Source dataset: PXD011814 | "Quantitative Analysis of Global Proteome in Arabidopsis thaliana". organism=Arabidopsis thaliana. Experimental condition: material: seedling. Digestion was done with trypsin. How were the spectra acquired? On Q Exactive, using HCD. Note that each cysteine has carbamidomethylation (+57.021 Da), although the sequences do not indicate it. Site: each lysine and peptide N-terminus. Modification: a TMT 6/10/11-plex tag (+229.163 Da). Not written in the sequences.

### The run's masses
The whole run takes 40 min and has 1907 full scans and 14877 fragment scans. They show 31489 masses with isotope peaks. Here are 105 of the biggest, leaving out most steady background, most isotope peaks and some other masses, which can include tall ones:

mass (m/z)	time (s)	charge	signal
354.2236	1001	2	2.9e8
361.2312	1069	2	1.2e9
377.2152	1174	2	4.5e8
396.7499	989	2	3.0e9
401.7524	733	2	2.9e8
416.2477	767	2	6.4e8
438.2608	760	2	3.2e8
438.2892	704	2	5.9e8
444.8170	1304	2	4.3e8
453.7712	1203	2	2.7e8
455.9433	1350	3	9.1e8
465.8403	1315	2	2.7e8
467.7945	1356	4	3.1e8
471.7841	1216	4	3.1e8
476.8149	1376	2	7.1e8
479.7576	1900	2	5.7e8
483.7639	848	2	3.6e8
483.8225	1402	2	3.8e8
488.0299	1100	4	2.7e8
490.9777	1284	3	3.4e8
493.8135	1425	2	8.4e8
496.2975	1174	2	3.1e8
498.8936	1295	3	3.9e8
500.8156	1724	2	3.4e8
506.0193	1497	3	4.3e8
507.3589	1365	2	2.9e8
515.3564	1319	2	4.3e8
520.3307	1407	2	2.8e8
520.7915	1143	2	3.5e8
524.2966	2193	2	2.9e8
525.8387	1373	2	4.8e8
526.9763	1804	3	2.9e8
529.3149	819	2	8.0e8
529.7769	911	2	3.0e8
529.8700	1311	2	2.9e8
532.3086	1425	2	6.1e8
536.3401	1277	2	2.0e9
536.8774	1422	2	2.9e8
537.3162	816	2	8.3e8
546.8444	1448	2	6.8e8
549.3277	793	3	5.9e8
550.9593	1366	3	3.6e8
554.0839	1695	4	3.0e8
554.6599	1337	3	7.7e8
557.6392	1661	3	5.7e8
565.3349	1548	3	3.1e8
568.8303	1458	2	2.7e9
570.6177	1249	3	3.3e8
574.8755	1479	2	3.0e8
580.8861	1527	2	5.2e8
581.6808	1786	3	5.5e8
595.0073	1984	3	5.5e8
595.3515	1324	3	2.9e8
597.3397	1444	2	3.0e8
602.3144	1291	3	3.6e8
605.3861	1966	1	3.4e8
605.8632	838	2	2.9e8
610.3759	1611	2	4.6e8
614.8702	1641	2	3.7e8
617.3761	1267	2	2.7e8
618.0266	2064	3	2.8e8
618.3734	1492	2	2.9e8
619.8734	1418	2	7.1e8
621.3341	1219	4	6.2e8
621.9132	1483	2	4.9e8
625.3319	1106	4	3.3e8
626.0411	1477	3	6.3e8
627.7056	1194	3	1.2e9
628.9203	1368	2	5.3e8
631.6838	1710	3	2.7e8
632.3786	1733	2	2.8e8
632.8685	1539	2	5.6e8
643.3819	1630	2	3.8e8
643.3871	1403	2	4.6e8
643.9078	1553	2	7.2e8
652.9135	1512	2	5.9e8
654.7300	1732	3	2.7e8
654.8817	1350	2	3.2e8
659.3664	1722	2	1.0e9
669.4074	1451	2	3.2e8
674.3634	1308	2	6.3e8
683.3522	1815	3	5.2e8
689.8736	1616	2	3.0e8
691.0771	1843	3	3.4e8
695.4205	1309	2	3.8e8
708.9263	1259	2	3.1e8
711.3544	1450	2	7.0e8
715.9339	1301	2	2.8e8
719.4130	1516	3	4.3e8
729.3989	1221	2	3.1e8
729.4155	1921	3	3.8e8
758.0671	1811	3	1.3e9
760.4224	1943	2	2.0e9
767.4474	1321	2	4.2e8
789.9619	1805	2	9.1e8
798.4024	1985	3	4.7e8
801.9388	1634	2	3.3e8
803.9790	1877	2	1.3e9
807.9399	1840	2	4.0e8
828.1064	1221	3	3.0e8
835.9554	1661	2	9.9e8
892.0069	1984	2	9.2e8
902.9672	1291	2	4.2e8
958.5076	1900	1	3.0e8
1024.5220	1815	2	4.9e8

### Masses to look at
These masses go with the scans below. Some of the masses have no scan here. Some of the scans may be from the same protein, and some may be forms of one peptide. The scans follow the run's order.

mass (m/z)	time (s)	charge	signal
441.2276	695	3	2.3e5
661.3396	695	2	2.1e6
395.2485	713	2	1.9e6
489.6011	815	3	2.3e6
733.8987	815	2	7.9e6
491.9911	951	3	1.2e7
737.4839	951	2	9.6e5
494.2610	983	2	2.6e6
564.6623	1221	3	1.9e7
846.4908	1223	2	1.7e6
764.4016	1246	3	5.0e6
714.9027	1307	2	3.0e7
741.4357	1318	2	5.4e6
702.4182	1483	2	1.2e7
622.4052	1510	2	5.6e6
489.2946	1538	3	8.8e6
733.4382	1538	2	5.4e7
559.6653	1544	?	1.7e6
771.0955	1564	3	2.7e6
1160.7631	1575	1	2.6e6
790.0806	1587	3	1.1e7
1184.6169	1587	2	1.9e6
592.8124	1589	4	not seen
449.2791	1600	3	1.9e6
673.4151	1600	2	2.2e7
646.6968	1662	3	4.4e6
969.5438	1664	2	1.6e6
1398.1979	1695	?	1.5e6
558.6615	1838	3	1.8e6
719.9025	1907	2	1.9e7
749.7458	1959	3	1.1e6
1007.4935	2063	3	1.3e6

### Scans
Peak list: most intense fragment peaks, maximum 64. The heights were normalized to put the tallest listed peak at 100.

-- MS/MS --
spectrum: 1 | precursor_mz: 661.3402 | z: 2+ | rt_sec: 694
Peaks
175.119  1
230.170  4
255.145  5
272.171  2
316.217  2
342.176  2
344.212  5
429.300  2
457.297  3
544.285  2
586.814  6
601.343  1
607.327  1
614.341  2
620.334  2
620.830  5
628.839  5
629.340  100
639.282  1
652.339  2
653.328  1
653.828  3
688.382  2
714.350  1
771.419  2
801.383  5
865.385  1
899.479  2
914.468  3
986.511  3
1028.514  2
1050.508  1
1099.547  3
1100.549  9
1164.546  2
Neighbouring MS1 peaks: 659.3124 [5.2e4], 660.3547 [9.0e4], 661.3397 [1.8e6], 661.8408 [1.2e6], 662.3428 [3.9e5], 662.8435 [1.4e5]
Best candidate: NISGSM[+15.9949]QSPR
Confidence in the match: 0.99
From: Sorting nexin 1 (SNX1, Q9FG38)
What each peak is: 175.119 y1 +R; 272.171 y2 +P; 865.385 y8; 344.212 b1 +N; 457.297 b2 +I; 688.382 b5 +SGS; 1050.508 b8 +M[+15.9949]QS; 255.145 y2-NH3; 342.176 y3-NH3; 714.350 y7-CH4SO; 801.383 y8-CH4SO; 914.468 y9-CH4SO; 771.419 b6-CH4SO; 899.479 b7-CH4SO; 986.511 b8-CH4SO; 316.217 a1; 429.300 a2; 629.340 parent-CH4SO^2+; 652.339 parent-H2O^2+; 230.170 intact tag

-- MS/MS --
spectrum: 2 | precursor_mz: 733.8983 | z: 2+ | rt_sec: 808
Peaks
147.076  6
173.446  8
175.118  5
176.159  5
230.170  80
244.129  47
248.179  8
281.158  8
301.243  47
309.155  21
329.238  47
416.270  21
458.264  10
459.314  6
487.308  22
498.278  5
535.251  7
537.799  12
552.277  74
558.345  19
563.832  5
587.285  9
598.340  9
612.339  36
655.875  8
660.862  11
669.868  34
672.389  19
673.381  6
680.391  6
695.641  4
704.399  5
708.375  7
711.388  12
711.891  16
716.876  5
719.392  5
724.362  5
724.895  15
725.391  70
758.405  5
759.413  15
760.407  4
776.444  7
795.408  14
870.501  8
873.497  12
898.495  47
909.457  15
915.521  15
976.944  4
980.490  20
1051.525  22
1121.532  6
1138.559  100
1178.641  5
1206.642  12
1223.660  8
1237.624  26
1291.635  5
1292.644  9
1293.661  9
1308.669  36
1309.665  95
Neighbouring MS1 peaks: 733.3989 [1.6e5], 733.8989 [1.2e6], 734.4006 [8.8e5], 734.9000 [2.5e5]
Best candidate: VSAANSRPPNPQ
Confidence in the match: 0.99
From: Pyruvate decarboxylase 2 (PDC2, Q9FFT4) (or a close relative)
What each peak is: 147.076 y1 +Q; 244.129 y2 +P; 552.277 y5 +PPN; 708.375 y6 +R; 795.408 y7 +S; 909.457 y8 +N; 980.490 y9 +A; 1051.525 y10 +A; 1138.559 y11 +S; 329.238 b1 +V; 416.270 b2 +S; 487.308 b3 +A; 558.345 b4 +A; 672.389 b5 +N; 759.413 b6 +S; 915.521 b7 +R; 458.264 b7^2+; 1223.660 b10 +PPN; 612.339 b10^2+; 660.862 b11^2+ +P; 535.251 y5-NH3; 1121.532 y11-NH3; 898.495 b7-NH3; 498.278 b8-NH3^2+; 1206.642 b10-NH3; 301.243 a1; 459.314 a3; 724.895 parent-H2O^2+; 725.391 parent-NH3^2+; 309.155 int PPN; 230.170 intact tag

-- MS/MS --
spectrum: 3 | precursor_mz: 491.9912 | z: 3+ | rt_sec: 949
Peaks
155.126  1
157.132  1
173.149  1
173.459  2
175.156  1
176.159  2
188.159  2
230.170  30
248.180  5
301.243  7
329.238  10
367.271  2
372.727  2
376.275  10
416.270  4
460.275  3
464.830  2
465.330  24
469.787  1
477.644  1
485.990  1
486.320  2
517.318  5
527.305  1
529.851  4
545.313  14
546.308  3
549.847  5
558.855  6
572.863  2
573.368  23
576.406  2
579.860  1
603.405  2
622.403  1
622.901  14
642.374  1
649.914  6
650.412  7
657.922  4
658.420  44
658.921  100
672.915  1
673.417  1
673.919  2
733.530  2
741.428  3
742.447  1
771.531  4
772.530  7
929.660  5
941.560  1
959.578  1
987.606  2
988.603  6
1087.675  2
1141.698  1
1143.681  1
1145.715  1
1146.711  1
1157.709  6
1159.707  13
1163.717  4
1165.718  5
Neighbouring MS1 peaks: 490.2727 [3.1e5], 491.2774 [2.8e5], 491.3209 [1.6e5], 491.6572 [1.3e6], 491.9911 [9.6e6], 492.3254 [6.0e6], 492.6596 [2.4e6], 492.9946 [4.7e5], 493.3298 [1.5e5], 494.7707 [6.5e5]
Best candidate: VSEPVKK
Confidence in the match: 0.99
From: hypothetical protein (AT9943_LOCUS15496, A0A7G2F2L7)
What each peak is: 376.275 y1 +K; 733.530 y2 +K; 367.271 y2^2+; 929.660 y4 +PV; 465.330 y4^2+; 529.851 y5^2+ +E; 1145.715 y6 +S; 573.368 y6^2+; 329.238 b1 +V; 416.270 b2 +S; 545.313 b3 +E; 741.428 b5 +PV; 549.847 b6^2+ +K; 527.305 b3-H2O; 301.243 a1; 517.318 a3; 485.990 parent-H2O^3+; 486.320 parent-NH3^3+; 230.170 intact tag; 1146.711 y6 iso1

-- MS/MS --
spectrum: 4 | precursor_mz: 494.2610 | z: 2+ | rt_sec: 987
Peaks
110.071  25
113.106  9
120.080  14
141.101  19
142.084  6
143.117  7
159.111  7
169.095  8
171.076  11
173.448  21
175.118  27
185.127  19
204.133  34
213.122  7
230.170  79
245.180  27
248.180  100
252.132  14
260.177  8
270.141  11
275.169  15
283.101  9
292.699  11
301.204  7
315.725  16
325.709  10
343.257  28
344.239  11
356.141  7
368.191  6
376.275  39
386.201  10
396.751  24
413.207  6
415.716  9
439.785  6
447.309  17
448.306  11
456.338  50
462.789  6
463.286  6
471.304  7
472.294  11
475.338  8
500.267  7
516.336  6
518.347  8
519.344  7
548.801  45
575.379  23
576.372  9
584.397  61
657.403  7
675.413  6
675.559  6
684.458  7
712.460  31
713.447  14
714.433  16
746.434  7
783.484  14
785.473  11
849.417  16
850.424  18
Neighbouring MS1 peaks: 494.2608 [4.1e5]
Best candidate: no reliable match

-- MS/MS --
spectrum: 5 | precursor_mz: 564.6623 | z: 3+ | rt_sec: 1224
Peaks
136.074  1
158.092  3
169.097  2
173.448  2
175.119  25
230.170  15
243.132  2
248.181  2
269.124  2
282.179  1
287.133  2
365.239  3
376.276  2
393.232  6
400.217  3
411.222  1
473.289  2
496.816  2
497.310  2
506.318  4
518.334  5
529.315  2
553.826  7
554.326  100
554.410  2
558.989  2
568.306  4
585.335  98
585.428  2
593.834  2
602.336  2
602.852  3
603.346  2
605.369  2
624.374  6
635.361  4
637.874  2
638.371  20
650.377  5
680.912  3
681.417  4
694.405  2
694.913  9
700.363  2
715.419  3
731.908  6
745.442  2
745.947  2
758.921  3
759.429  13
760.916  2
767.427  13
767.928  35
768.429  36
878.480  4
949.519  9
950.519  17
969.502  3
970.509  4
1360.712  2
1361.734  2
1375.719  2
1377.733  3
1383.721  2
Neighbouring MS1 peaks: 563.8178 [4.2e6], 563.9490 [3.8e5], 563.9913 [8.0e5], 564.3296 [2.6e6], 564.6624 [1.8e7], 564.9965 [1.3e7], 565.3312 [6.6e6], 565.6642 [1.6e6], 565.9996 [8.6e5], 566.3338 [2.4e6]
Best candidate: YIEKDPALER
Confidence in the match: 0.99
From: Chaperone protein ClpB3, chloroplastic (CLPB3, Q9LF37) (or a close relative)
What each peak is: 175.119 y1 +R; 585.335 y5; 700.363 y6 +D; 529.315 y7^2+ +K; 593.834 y8^2+ +E; 650.377 y9^2+ +I; 393.232 b1 +Y; 506.318 b2 +I; 635.361 b3 +E; 496.816 b4^2+ +K; 554.326 b5^2+ +D; 602.852 b6^2+ +P; 638.371 b7^2+ +A; 694.913 b8^2+ +L; 759.429 b9^2+ +E; 158.092 y1-NH3; 287.133 y2-NH3; 400.217 y3-NH3; 568.306 y5-NH3; 365.239 a1; 558.989 parent-NH3^3+; 169.097 int PA; 243.132 int IE; 282.179 int PAL; 411.222 int PALE; 473.289 int KD; 602.336 int EKD; 715.419 int IEKD; 136.074 immonium Y; 230.170 intact tag

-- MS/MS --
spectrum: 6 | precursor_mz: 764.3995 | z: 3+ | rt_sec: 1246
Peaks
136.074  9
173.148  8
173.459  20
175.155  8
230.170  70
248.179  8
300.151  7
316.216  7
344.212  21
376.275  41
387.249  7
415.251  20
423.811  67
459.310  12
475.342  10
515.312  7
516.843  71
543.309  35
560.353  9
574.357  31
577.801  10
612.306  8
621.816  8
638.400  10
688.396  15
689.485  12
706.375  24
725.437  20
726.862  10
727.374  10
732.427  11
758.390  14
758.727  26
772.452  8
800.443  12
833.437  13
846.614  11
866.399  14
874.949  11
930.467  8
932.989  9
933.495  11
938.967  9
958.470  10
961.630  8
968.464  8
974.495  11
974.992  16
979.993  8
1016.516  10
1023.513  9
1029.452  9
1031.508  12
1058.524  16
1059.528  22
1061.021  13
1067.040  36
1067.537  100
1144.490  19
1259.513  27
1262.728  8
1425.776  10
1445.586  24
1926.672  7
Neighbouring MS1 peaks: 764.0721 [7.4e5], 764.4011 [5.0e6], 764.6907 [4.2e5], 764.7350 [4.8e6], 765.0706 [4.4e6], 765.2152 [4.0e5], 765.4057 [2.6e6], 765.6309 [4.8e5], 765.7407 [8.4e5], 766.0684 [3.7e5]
Best candidate: NAQYCYDDADLKK
Confidence in the match: 0.99
From: DNA gyrase subunit B, mitochondrial (GYRBM, Q94BZ7)
What each peak is: 376.275 y1 +K; 846.614 y3 +LK; 423.811 y3^2+; 961.630 y4 +D; 516.843 y5^2+ +A; 574.357 y6^2+ +D; 1262.728 y7 +D; 1425.776 y8 +Y; 874.949 y10^2+ +YC; 938.967 y11^2+ +Q; 974.495 y12^2+ +A; 344.212 b1 +N; 415.251 b2 +A; 543.309 b3 +Q; 706.375 b4 +Y; 866.399 b5 +C; 1029.452 b6 +Y; 1144.490 b7 +D; 1259.513 b8 +D; 1445.586 b10 +AD; 958.470 b12^2+ +LK; 930.467 y11-NH3^2+; 316.216 a1; 387.249 a2; 515.312 a3; 758.390 parent-H2O^3+; 758.727 parent-NH3^3+; 136.074 immonium Y; 230.170 intact tag; 974.992 y12^2+ iso1

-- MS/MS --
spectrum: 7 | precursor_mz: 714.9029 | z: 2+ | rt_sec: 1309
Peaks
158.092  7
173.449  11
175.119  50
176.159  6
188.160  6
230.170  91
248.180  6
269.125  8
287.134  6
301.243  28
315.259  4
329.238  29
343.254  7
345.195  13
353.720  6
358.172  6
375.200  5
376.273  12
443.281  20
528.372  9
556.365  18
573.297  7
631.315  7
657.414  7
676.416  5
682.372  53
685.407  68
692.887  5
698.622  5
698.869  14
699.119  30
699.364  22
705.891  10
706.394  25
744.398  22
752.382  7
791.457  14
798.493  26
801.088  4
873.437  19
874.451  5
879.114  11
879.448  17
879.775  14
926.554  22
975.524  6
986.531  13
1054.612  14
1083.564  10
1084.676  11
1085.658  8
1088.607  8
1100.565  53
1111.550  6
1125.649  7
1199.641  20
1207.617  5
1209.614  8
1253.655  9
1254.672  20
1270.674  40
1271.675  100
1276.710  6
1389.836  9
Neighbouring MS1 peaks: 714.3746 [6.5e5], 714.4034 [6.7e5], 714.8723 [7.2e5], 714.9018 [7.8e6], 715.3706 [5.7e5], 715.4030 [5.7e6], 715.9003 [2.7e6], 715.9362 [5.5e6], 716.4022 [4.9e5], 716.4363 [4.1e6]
Best candidate: VNLEIQQAER
Confidence in the match: 0.99
From: Chaperone protein ClpB3, chloroplastic (CLPB3, Q9LF37)
What each peak is: 175.119 y1 +R; 375.200 y3 +AE; 631.315 y5 +QQ; 744.398 y6 +I; 873.437 y7 +E; 986.531 y8 +L; 1100.565 y9 +N; 329.238 b1 +V; 443.281 b2 +N; 556.365 b3 +L; 685.407 b4 +E; 798.493 b5 +I; 926.554 b6 +Q; 1054.612 b7 +Q; 1125.649 b8 +A; 1254.672 b9 +E; 158.092 y1-NH3; 287.134 y2-NH3; 358.172 y3-NH3; 301.243 a1; 528.372 a3; 657.414 a4; 705.891 parent-H2O^2+; 706.394 parent-NH3^2+; 230.170 intact tag

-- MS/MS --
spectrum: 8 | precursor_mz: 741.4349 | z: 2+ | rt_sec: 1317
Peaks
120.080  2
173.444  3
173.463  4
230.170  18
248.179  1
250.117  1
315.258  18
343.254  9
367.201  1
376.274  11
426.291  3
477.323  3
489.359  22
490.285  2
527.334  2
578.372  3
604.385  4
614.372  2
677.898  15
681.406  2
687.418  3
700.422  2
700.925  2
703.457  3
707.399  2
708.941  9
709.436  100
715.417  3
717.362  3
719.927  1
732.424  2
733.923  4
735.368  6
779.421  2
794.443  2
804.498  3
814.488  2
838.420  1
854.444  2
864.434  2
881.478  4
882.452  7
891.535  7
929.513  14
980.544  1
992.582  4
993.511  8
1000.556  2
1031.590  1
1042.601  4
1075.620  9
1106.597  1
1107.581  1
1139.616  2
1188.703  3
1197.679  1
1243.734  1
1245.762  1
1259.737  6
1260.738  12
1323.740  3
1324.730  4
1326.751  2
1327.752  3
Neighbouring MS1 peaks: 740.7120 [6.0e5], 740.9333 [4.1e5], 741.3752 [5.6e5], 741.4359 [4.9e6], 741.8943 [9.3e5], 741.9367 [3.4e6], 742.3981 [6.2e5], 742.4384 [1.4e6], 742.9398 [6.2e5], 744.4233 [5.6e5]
Best candidate: IM[+15.9949]TSTVDIK
Confidence in the match: 0.99
From: Uncharacterized protein At2g34160 (At2g34160, O22969)
What each peak is: 376.274 y1 +K; 489.359 y2 +I; 604.385 y3 +D; 703.457 y4 +V; 804.498 y5 +T; 891.535 y6 +S; 992.582 y7 +T; 1139.616 y8 +M[+15.9949]; 343.254 b1 +I; 490.285 b2 +M[+15.9949]; 779.421 b5 +TST; 993.511 b7 +VD; 1106.597 b8 +I; 1075.620 y8-CH4SO; 426.291 b2-CH4SO; 614.372 b4-CH4SO; 715.417 b5-CH4SO; 814.488 b6-CH4SO; 929.513 b7-CH4SO; 1042.601 b8-CH4SO; 315.258 a1; 709.436 parent-CH4SO^2+; 732.424 parent-H2O^2+; 230.170 intact tag

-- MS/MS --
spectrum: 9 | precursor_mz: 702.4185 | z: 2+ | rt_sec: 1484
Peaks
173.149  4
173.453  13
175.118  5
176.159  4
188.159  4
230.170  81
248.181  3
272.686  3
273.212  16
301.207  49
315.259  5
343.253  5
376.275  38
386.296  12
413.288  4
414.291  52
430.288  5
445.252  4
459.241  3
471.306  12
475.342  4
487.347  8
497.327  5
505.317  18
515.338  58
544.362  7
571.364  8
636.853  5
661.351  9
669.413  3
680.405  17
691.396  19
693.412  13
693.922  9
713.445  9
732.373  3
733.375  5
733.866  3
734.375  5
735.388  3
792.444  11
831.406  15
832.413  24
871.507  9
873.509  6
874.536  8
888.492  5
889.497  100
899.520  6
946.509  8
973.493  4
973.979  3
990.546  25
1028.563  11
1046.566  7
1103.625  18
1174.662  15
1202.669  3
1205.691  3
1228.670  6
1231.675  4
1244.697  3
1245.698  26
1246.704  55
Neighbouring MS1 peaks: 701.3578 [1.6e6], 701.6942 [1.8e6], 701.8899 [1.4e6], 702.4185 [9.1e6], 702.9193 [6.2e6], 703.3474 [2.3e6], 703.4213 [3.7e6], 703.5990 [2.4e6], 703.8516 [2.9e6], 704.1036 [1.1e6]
Best candidate: ALTPTWEK
Confidence in the match: 0.99
From: Protein disulfide-isomerase 2-3 (PDIL2-3, O48773)
What each peak is: 376.275 y1 +K; 505.317 y2 +E; 691.396 y3 +W; 792.444 y4 +T; 889.497 y5 +P; 445.252 y5^2+; 990.546 y6 +T; 1103.625 y7 +L; 301.207 b1 +A; 414.291 b2 +L; 515.338 b3 +T; 713.445 b5 +PT; 899.520 b6 +W; 1028.563 b7 +E; 497.327 b3-H2O; 273.212 a1; 386.296 a2; 487.347 a3; 693.412 parent-H2O^2+; 230.170 intact tag

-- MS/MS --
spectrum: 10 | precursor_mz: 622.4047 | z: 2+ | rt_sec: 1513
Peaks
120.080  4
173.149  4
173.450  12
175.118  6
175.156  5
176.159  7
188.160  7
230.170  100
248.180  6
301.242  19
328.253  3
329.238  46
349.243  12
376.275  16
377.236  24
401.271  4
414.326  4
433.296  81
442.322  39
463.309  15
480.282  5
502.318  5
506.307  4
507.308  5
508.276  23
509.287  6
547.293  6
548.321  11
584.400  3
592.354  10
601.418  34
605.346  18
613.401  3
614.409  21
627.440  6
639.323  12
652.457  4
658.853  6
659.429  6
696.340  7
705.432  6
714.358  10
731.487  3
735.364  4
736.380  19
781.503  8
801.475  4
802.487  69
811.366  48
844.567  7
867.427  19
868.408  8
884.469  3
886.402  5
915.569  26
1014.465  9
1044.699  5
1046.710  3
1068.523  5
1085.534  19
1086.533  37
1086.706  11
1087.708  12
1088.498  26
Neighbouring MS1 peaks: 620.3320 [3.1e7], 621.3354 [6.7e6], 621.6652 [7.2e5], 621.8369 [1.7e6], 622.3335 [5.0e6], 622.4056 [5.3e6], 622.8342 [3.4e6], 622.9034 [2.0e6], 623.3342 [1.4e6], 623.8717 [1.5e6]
Best candidate: VLPLESK
Confidence in the match: 0.99
From: DNA gyrase subunit B, mitochondrial (GYRBM, Q94BZ7)
What each peak is: 376.275 y1 +K; 463.309 y2 +S; 592.354 y3 +E; 705.432 y4 +L; 802.487 y5 +P; 915.569 y6 +L; 329.238 b1 +V; 442.322 b2 +L; 652.457 b4 +PL; 781.503 b5 +E; 301.242 a1; 414.326 a2; 613.401 parent-H2O^2+; 230.170 intact tag

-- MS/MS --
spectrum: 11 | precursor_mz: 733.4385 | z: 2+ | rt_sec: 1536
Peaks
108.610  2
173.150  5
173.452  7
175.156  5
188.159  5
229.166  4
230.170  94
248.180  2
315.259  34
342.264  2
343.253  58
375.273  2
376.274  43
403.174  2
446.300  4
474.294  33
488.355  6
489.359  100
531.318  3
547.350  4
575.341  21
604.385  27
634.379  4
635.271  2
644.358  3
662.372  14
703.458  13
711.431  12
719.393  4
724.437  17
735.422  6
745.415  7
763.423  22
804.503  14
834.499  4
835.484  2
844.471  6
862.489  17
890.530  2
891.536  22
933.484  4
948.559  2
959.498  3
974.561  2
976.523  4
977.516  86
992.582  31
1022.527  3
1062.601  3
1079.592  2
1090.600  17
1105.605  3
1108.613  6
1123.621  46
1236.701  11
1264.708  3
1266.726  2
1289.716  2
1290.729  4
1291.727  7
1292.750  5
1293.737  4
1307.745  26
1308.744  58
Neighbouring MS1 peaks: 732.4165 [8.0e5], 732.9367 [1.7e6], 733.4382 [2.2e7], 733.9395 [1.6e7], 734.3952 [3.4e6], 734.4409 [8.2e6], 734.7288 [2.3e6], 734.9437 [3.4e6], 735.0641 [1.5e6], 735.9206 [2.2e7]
Compared with scan 8, the neutral mass is about 15.99 Da lighter. Shared peaks include scan 8's b1, y1, y2, y3, y4, y5, y6 and y7. Shifted by that mass: that scan's b2 to 474.294, b5 to 763.423, b7 to 977.516, b8 to 1090.600, y8 to 1123.621.
Best candidate: IMTSTVDIK
Confidence in the match: 0.99
From: Uncharacterized protein At2g34160 (At2g34160, O22969)
What each peak is: 376.274 y1 +K; 489.359 y2 +I; 604.385 y3 +D; 703.458 y4 +V; 804.503 y5 +T; 891.536 y6 +S; 992.582 y7 +T; 1123.621 y8 +M; 343.253 b1 +I; 474.294 b2 +M; 575.341 b3 +T; 662.372 b4 +S; 763.423 b5 +T; 862.489 b6 +V; 977.516 b7 +D; 1090.600 b8 +I; 974.561 y7-H2O; 1105.605 y8-H2O; 644.358 b4-H2O; 745.415 b5-H2O; 844.471 b6-H2O; 959.498 b7-H2O; 315.259 a1; 446.300 a2; 547.350 a3; 634.379 a4; 735.422 a5; 834.499 a6; 1062.601 a8; 724.437 parent-H2O^2+; 230.170 intact tag

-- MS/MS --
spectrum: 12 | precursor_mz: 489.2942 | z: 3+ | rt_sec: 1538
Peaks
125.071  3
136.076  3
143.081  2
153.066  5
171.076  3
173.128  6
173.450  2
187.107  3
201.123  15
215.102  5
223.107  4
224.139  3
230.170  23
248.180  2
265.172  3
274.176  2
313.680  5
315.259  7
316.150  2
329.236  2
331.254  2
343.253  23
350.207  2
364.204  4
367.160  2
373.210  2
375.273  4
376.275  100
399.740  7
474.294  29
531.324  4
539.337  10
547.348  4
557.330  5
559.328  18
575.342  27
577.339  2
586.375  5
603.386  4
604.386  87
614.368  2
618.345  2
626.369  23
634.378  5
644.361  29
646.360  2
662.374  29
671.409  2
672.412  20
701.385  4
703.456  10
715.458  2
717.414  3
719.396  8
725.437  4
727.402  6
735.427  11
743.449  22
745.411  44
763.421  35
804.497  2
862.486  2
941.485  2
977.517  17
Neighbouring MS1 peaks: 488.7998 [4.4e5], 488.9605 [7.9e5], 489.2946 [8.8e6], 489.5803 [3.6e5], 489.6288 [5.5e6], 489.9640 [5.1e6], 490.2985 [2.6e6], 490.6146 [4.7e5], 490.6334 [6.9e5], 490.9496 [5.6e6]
The same neutral mass as scan 11, in a different charge state and at about the same time. Shared peaks include that scan's b4, b5, b6, b7, y1, y3, y4 and y5.
Best candidate: IMTSTVDIK
Confidence in the match: 0.99
From: Uncharacterized protein At2g34160 (At2g34160, O22969)
What each peak is: 376.275 y1 +K; 604.386 y3 +DI; 703.456 y4 +V; 804.497 y5 +T; 343.253 b1 +I; 474.294 b2 +M; 575.342 b3 +T; 662.374 b4 +S; 763.421 b5 +T; 862.486 b6 +V; 977.517 b7 +D; 586.375 y3-H2O; 557.330 b3-H2O; 644.361 b4-H2O; 745.411 b5-H2O; 315.259 a1; 547.348 a3; 634.378 a4; 735.427 a5; 173.128 int TV-CO; 187.107 int VD-CO; 201.123 int TV; 215.102 int VD; 316.150 int TVD; 230.170 intact tag

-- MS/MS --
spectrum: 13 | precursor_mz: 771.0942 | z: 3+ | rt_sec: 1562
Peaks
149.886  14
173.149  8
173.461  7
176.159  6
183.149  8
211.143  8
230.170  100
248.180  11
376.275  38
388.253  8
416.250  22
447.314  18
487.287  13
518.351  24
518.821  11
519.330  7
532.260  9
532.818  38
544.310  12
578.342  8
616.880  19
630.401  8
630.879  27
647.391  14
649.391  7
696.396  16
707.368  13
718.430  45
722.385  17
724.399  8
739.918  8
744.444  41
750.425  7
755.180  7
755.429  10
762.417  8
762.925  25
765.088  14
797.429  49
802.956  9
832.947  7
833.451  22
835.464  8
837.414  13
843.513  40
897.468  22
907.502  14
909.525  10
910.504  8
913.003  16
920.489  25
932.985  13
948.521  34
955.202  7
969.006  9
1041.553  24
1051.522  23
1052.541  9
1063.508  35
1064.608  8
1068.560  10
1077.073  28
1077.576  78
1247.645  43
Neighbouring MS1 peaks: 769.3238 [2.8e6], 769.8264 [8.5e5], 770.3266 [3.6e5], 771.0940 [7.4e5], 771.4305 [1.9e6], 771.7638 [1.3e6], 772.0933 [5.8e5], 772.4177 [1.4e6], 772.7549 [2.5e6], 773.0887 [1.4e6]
Best candidate: WAGYKPVMSDAEAAK
Confidence in the match: 0.99
From: Pectinesterase 1 (PME1, Q43867)
What each peak is: 376.275 y1 +K; 447.314 y2 +A; 518.351 y3 +A; 647.391 y4 +E; 718.430 y5 +A; 833.451 y6 +D; 920.489 y7 +S; 1051.522 y8 +M; 1247.645 y10 +PV; 802.956 y11^2+ +K; 913.003 y13^2+ +GY; 948.521 y14^2+ +A; 416.250 b1 +W; 487.287 b2 +A; 544.310 b3 +G; 707.368 b4 +Y; 532.818 b5^2+ +K; 630.879 b7^2+ +PV; 696.396 b8^2+ +M; 739.918 b9^2+ +S; 797.429 b10^2+ +D; 832.947 b11^2+ +A; 897.468 b12^2+ +E; 932.985 b13^2+ +A; 388.253 a1; 765.088 parent-H2O^3+; 649.391 int AGYK; 230.170 intact tag

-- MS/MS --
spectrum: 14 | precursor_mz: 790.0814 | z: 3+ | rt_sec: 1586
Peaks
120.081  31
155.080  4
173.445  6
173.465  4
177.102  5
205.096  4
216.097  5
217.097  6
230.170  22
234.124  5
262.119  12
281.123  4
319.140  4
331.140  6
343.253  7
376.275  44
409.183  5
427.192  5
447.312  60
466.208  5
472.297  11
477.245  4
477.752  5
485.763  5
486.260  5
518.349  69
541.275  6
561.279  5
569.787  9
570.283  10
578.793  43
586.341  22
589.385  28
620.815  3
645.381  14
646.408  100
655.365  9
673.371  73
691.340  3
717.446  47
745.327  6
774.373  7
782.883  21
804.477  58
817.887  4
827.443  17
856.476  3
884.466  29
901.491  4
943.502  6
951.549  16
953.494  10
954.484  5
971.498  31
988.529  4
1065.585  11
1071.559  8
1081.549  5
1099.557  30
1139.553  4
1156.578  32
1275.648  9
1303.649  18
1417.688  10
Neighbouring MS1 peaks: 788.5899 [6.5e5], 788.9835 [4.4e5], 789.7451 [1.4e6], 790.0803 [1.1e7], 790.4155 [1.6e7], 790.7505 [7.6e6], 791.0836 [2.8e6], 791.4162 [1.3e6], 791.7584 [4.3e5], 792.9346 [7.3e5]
Best candidate: LENSPGGSQGFNFSAGAAAK
Confidence in the match: 0.99
From: NAD(P)-binding domain-containing protein (C24_LOCUS6187, A0A5S9WTS3)
What each peak is: 376.275 y1 +K; 447.312 y2 +A; 518.349 y3 +A; 589.385 y4 +A; 646.408 y5 +G; 717.446 y6 +A; 804.477 y7 +S; 951.549 y8 +F; 1065.585 y9 +N; 343.253 b1 +L; 472.297 b2 +E; 586.341 b3 +N; 673.371 b4 +S; 827.443 b6 +PG; 884.466 b7 +G; 971.498 b8 +S; 1099.557 b9 +Q; 1156.578 b10 +G; 1303.649 b11 +F; 1417.688 b12 +N; 655.365 b4-H2O; 953.494 b8-H2O; 1081.549 b9-H2O; 1139.553 b10-NH3; 645.381 a4; 856.476 a7; 943.502 a8; 1071.559 a9; 1275.648 a11; 155.080 int PG; 177.102 int GF-CO; 205.096 int GF; 216.097 int SQ; 234.124 int FN-CO; 262.119 int FN; 319.140 int GFN; 427.192 int PGGSQ; 466.208 int GFNF; 120.081 immonium F; 230.170 intact tag

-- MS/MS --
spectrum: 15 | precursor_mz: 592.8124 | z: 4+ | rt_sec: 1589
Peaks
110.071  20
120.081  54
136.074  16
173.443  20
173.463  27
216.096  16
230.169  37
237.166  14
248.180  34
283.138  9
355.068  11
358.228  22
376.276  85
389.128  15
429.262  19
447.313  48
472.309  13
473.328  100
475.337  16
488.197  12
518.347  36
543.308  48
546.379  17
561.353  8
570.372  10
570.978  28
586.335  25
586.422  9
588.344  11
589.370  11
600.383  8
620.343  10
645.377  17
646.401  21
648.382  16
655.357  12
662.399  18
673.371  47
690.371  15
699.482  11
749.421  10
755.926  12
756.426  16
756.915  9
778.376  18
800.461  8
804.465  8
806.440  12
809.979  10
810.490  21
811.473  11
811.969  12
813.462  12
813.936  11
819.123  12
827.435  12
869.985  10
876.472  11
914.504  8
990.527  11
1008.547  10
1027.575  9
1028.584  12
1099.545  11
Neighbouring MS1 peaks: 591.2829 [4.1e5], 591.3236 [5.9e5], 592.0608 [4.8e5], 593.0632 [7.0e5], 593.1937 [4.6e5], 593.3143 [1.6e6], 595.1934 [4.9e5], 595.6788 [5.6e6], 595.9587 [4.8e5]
The same neutral mass as scan 14, at another charge and at about the same time. The peaks in common include scan 14's b4, b6, b9, y1, y2, y3, y5 and y7.
Best candidate: LENSPGGSQGFNFSAGAAAK
Confidence in the match: 0.90
From: NAD(P)-binding domain-containing protein (C24_LOCUS6187, A0A5S9WTS3)
What each peak is: 376.276 y1 +K; 447.313 y2 +A; 518.347 y3 +A; 646.401 y5 +GA; 804.465 y7 +SA; 586.335 b3 +LEN; 673.371 b4 +S; 827.435 b6 +PG; 1099.545 b9 +GSQ; 690.371 y12-H2O^2+; 655.357 b4-H2O; 216.096 int SAG; 120.081 immonium F; 230.169 intact tag

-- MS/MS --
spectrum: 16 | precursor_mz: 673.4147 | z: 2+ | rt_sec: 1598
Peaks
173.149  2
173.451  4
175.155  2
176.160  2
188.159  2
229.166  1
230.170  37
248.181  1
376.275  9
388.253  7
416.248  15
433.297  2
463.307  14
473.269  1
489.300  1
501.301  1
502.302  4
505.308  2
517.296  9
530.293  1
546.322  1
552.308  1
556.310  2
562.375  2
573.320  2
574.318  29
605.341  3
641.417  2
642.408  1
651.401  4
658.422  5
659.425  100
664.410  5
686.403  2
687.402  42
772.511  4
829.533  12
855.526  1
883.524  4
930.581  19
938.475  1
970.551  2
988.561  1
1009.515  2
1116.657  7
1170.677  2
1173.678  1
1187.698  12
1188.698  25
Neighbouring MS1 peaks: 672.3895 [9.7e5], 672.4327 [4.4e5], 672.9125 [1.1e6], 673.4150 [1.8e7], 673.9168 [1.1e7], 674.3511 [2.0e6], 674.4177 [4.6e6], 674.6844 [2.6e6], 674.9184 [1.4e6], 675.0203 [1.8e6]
Best candidate: WTGIPVSK
Confidence in the match: 0.99
From: Chaperone protein ClpB3, chloroplastic (CLPB3, Q9LF37)
What each peak is: 376.275 y1 +K; 463.307 y2 +S; 562.375 y3 +V; 659.425 y4 +P; 772.511 y5 +I; 829.533 y6 +G; 930.581 y7 +T; 416.248 b1 +W; 517.296 b2 +T; 574.318 b3 +G; 687.402 b4 +I; 883.524 b6 +PV; 970.551 b7 +S; 641.417 y4-H2O; 556.310 b3-H2O; 388.253 a1; 489.300 a2; 546.322 a3; 855.526 a6; 664.410 parent-H2O^2+; 230.170 intact tag

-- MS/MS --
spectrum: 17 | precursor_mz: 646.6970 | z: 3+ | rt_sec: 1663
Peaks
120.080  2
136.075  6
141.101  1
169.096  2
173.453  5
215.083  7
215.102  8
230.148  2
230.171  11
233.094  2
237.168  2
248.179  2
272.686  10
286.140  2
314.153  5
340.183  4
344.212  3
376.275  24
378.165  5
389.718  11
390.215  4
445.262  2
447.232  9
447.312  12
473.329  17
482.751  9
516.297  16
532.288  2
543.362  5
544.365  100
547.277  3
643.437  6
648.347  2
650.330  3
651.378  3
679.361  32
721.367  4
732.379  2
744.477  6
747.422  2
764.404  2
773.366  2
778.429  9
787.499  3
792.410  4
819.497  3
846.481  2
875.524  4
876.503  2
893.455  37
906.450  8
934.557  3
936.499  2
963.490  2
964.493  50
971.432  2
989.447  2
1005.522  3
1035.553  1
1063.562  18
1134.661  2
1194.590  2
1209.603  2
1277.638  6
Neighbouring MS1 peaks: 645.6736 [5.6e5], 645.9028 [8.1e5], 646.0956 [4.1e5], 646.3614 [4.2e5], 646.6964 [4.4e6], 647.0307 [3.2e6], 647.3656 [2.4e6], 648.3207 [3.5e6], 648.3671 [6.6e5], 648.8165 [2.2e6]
Best candidate: NTAYVDAVMTVPAK
Confidence in the match: 0.99
From: Probable UDP-arabinopyranose mutase 5 (RGP5, Q9FFD2)
What each peak is: 376.275 y1 +K; 447.312 y2 +A; 544.365 y3 +P; 272.686 y3^2+; 643.437 y4 +V; 744.477 y5 +T; 875.524 y6 +M; 747.422 y12^2+; 344.212 b1 +N; 445.262 b2 +T; 516.297 b3 +A; 679.361 b4 +Y; 778.429 b5 +V; 893.455 b6 +D; 964.493 b7 +A; 1063.562 b8 +V; 1194.590 b9 +M; 1277.638 b10-H2O; 936.499 a7; 141.101 int PA-CO; 169.096 int PA; 215.083 int MT-H2O; 215.102 int VD; 233.094 int MT; 286.140 int VDA; 378.165 int YVD; 136.075 immonium Y; 230.171 intact tag

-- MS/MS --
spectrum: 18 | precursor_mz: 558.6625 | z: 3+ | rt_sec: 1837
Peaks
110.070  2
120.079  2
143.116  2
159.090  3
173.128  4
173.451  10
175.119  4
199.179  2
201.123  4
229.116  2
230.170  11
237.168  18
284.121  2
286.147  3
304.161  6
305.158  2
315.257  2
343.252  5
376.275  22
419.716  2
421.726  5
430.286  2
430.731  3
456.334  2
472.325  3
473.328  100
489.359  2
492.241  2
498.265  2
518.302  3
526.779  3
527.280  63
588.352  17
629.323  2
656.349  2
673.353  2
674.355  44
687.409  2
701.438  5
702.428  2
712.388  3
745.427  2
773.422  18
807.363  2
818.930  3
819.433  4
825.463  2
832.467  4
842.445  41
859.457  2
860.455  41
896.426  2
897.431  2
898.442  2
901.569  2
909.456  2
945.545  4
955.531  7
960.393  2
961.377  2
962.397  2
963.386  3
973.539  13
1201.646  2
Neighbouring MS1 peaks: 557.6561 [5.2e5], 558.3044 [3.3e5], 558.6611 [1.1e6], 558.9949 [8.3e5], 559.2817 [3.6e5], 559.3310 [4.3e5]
Best candidate: LSEDVSLLDPK
Confidence in the match: 0.99
From: YTH domain-containing protein ECT3 (ECT3, F4K1Z0)
What each peak is: 376.275 y1 +K; 473.328 y2 +P; 237.168 y2^2+; 588.352 y3 +D; 701.438 y4 +L; 343.252 b1 +L; 430.286 b2 +S; 674.355 b4 +ED; 773.422 b5 +V; 860.455 b6 +S; 973.539 b7 +L; 1201.646 b9 +LD; 656.349 b4-H2O; 842.445 b6-H2O; 955.531 b7-H2O; 315.257 a1; 745.427 a5; 945.545 a7; 173.128 int SL-CO; 201.123 int SL; 229.116 int LD; 230.170 intact tag

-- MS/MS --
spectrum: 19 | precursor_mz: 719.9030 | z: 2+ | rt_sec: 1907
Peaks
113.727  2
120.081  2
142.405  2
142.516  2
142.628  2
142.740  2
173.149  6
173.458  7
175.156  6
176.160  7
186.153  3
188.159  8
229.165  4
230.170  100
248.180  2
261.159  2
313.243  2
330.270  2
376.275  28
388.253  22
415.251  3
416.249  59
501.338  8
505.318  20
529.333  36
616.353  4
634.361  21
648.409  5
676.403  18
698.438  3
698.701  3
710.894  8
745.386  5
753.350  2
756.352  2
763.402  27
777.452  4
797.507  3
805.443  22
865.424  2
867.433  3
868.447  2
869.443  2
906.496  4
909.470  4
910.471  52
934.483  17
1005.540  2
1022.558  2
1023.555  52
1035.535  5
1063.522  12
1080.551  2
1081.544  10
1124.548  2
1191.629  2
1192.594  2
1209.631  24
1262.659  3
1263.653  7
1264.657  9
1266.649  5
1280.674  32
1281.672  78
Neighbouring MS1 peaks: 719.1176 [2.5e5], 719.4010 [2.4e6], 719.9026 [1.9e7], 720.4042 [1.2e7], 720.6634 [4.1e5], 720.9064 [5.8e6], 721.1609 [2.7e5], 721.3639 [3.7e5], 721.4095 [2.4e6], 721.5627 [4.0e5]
Best candidate: WLFEEEK
Confidence in the match: 0.99
From: hypothetical protein (At3g20680, A0A384KMG1)
What each peak is: 376.275 y1 +K; 505.318 y2 +E; 634.361 y3 +E; 763.402 y4 +E; 910.471 y5 +F; 1023.555 y6 +L; 416.249 b1 +W; 529.333 b2 +L; 676.403 b3 +F; 805.443 b4 +E; 934.483 b5 +E; 1063.522 b6 +E; 616.353 y3-H2O; 745.386 y4-H2O; 1005.540 y6-H2O; 388.253 a1; 501.338 a2; 648.409 a3; 777.452 a4; 906.496 a5; 1035.535 a6; 710.894 parent-H2O^2+; 261.159 int LF; 120.081 immonium F; 230.170 intact tag

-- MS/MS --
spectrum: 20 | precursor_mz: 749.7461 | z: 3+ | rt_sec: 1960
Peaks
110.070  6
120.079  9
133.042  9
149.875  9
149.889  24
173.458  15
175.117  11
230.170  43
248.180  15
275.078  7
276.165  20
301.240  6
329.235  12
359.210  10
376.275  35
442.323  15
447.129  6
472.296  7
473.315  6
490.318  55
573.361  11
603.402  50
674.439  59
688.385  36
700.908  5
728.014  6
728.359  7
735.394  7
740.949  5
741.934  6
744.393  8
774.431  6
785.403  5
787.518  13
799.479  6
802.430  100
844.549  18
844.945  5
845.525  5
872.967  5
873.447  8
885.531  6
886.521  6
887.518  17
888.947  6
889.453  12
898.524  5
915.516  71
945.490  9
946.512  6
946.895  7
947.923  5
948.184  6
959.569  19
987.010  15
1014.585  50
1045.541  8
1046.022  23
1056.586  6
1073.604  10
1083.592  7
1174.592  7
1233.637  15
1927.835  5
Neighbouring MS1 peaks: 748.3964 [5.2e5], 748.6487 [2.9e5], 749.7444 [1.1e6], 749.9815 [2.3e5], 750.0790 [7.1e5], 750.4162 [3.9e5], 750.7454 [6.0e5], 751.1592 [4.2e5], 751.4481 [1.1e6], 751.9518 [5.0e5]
Best candidate: VIMDNLVCNN[+0.9840]GLALNK
Confidence in the match: 0.95
From: Protein STRICTOSIDINE SYNTHASE-LIKE 9 (SSL9, Q9M1J6)
What each peak is: 376.275 y1 +K; 490.318 y2 +N; 603.402 y3 +L; 674.439 y4 +A; 787.518 y5 +L; 844.549 y6 +G; 959.569 y7 +N[+0.9840]; 1073.604 y8 +N; 1233.637 y9 +C; 329.235 b1 +V; 442.323 b2 +I; 573.361 b3 +M; 688.385 b4 +D; 802.430 b5 +N; 915.516 b6 +L; 1014.585 b7 +V; 1056.586 y8-NH3; 785.403 b5-NH3; 301.240 a1; 774.431 a5; 887.518 a6; 275.078 int CN; 447.129 int CNN[+0.9840]G; 133.042 immonium C(cam); 230.170 intact tag

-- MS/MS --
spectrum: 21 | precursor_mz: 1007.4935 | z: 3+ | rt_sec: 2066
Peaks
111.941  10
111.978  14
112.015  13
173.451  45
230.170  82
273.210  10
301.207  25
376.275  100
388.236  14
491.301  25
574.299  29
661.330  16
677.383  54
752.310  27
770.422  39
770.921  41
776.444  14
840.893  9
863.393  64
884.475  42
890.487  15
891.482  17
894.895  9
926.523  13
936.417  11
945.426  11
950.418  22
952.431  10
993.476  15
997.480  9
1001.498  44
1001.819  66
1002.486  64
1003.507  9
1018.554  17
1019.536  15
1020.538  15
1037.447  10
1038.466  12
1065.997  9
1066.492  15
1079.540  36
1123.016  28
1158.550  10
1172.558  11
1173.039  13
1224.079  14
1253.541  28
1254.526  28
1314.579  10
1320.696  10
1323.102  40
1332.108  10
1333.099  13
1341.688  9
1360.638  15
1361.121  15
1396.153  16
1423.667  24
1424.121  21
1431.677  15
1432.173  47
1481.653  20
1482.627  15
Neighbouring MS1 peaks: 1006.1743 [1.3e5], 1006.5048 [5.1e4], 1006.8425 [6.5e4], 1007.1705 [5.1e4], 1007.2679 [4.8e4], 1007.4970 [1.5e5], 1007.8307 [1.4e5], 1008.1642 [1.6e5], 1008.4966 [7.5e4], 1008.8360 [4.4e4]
Best candidate: unidentified

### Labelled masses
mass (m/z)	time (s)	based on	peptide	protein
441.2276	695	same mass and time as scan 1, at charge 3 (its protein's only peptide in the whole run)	NISGSM[+15.9949]QSPR	SNX1 (rests on one peptide)
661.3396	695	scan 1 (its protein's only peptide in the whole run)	NISGSM[+15.9949]QSPR	SNX1 (rests on one peptide)
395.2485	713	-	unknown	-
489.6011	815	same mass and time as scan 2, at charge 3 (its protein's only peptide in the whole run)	VSAANSRPPNPQ	PDC2 (or a close relative) (rests on one peptide)
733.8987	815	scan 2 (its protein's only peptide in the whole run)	VSAANSRPPNPQ	PDC2 (or a close relative) (rests on one peptide)
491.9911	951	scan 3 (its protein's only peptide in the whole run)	VSEPVKK	hypothetical protein (A0A7G2F2L7) (rests on one peptide)
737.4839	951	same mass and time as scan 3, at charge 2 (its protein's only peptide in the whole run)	VSEPVKK	hypothetical protein (A0A7G2F2L7) (rests on one peptide)
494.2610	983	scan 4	unknown	-
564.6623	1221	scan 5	YIEKDPALER	CLPB3 (or a close relative)
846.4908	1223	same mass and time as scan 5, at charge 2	YIEKDPALER	CLPB3 (or a close relative)
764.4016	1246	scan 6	NAQYCYDDADLKK	GYRBM
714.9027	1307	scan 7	VNLEIQQAER	CLPB3
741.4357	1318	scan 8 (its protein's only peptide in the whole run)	IM[+15.9949]TSTVDIK	At2g34160 (rests on one peptide)
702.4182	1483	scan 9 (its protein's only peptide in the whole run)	ALTPTWEK	PDIL2-3 (rests on one peptide)
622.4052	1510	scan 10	VLPLESK	GYRBM
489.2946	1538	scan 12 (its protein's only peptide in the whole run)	IMTSTVDIK	At2g34160 (rests on one peptide)
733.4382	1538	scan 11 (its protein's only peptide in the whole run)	IMTSTVDIK	At2g34160 (rests on one peptide)
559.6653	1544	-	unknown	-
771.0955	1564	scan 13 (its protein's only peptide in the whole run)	WAGYKPVMSDAEAAK	PME1 (rests on one peptide)
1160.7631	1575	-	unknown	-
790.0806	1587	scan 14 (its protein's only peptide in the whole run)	LENSPGGSQGFNFSAGAAAK	NAD(P)-binding domain-containing protein (A0A5S9WTS3) (rests on one peptide)
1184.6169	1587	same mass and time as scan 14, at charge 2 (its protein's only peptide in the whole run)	LENSPGGSQGFNFSAGAAAK	NAD(P)-binding domain-containing protein (A0A5S9WTS3) (rests on one peptide)
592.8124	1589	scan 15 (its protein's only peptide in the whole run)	LENSPGGSQGFNFSAGAAAK	NAD(P)-binding domain-containing protein (A0A5S9WTS3) (rests on one peptide)
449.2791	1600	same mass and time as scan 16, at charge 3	WTGIPVSK	CLPB3
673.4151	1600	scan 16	WTGIPVSK	CLPB3
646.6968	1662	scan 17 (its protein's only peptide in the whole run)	NTAYVDAVMTVPAK	RGP5 (rests on one peptide)
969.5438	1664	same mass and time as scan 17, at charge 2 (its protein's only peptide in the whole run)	NTAYVDAVMTVPAK	RGP5 (rests on one peptide)
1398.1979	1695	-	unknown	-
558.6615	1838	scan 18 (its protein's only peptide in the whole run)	LSEDVSLLDPK	ECT3 (rests on one peptide)
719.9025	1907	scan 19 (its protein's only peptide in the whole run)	WLFEEEK	hypothetical protein (A0A384KMG1) (rests on one peptide)
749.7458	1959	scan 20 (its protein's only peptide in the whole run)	VIMDNLVCNN[+0.9840]GLALNK	SSL9 (rests on one peptide)
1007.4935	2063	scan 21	unknown	-

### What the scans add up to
- Scans 5, 7 and 16: 3 peptides of Chaperone protein ClpB3, chloroplastic (CLPB3, Q9LF37). These scans cover residues 398-407, 558-567 and 623-630 of its 968 residues. 1 of the peptides could also come from a close relative.
- Scans 6 and 10: 2 peptides of DNA gyrase subunit B, mitochondrial (GYRBM, Q94BZ7). These scans cover residues 245-251 and 637-649 of its 732 residues.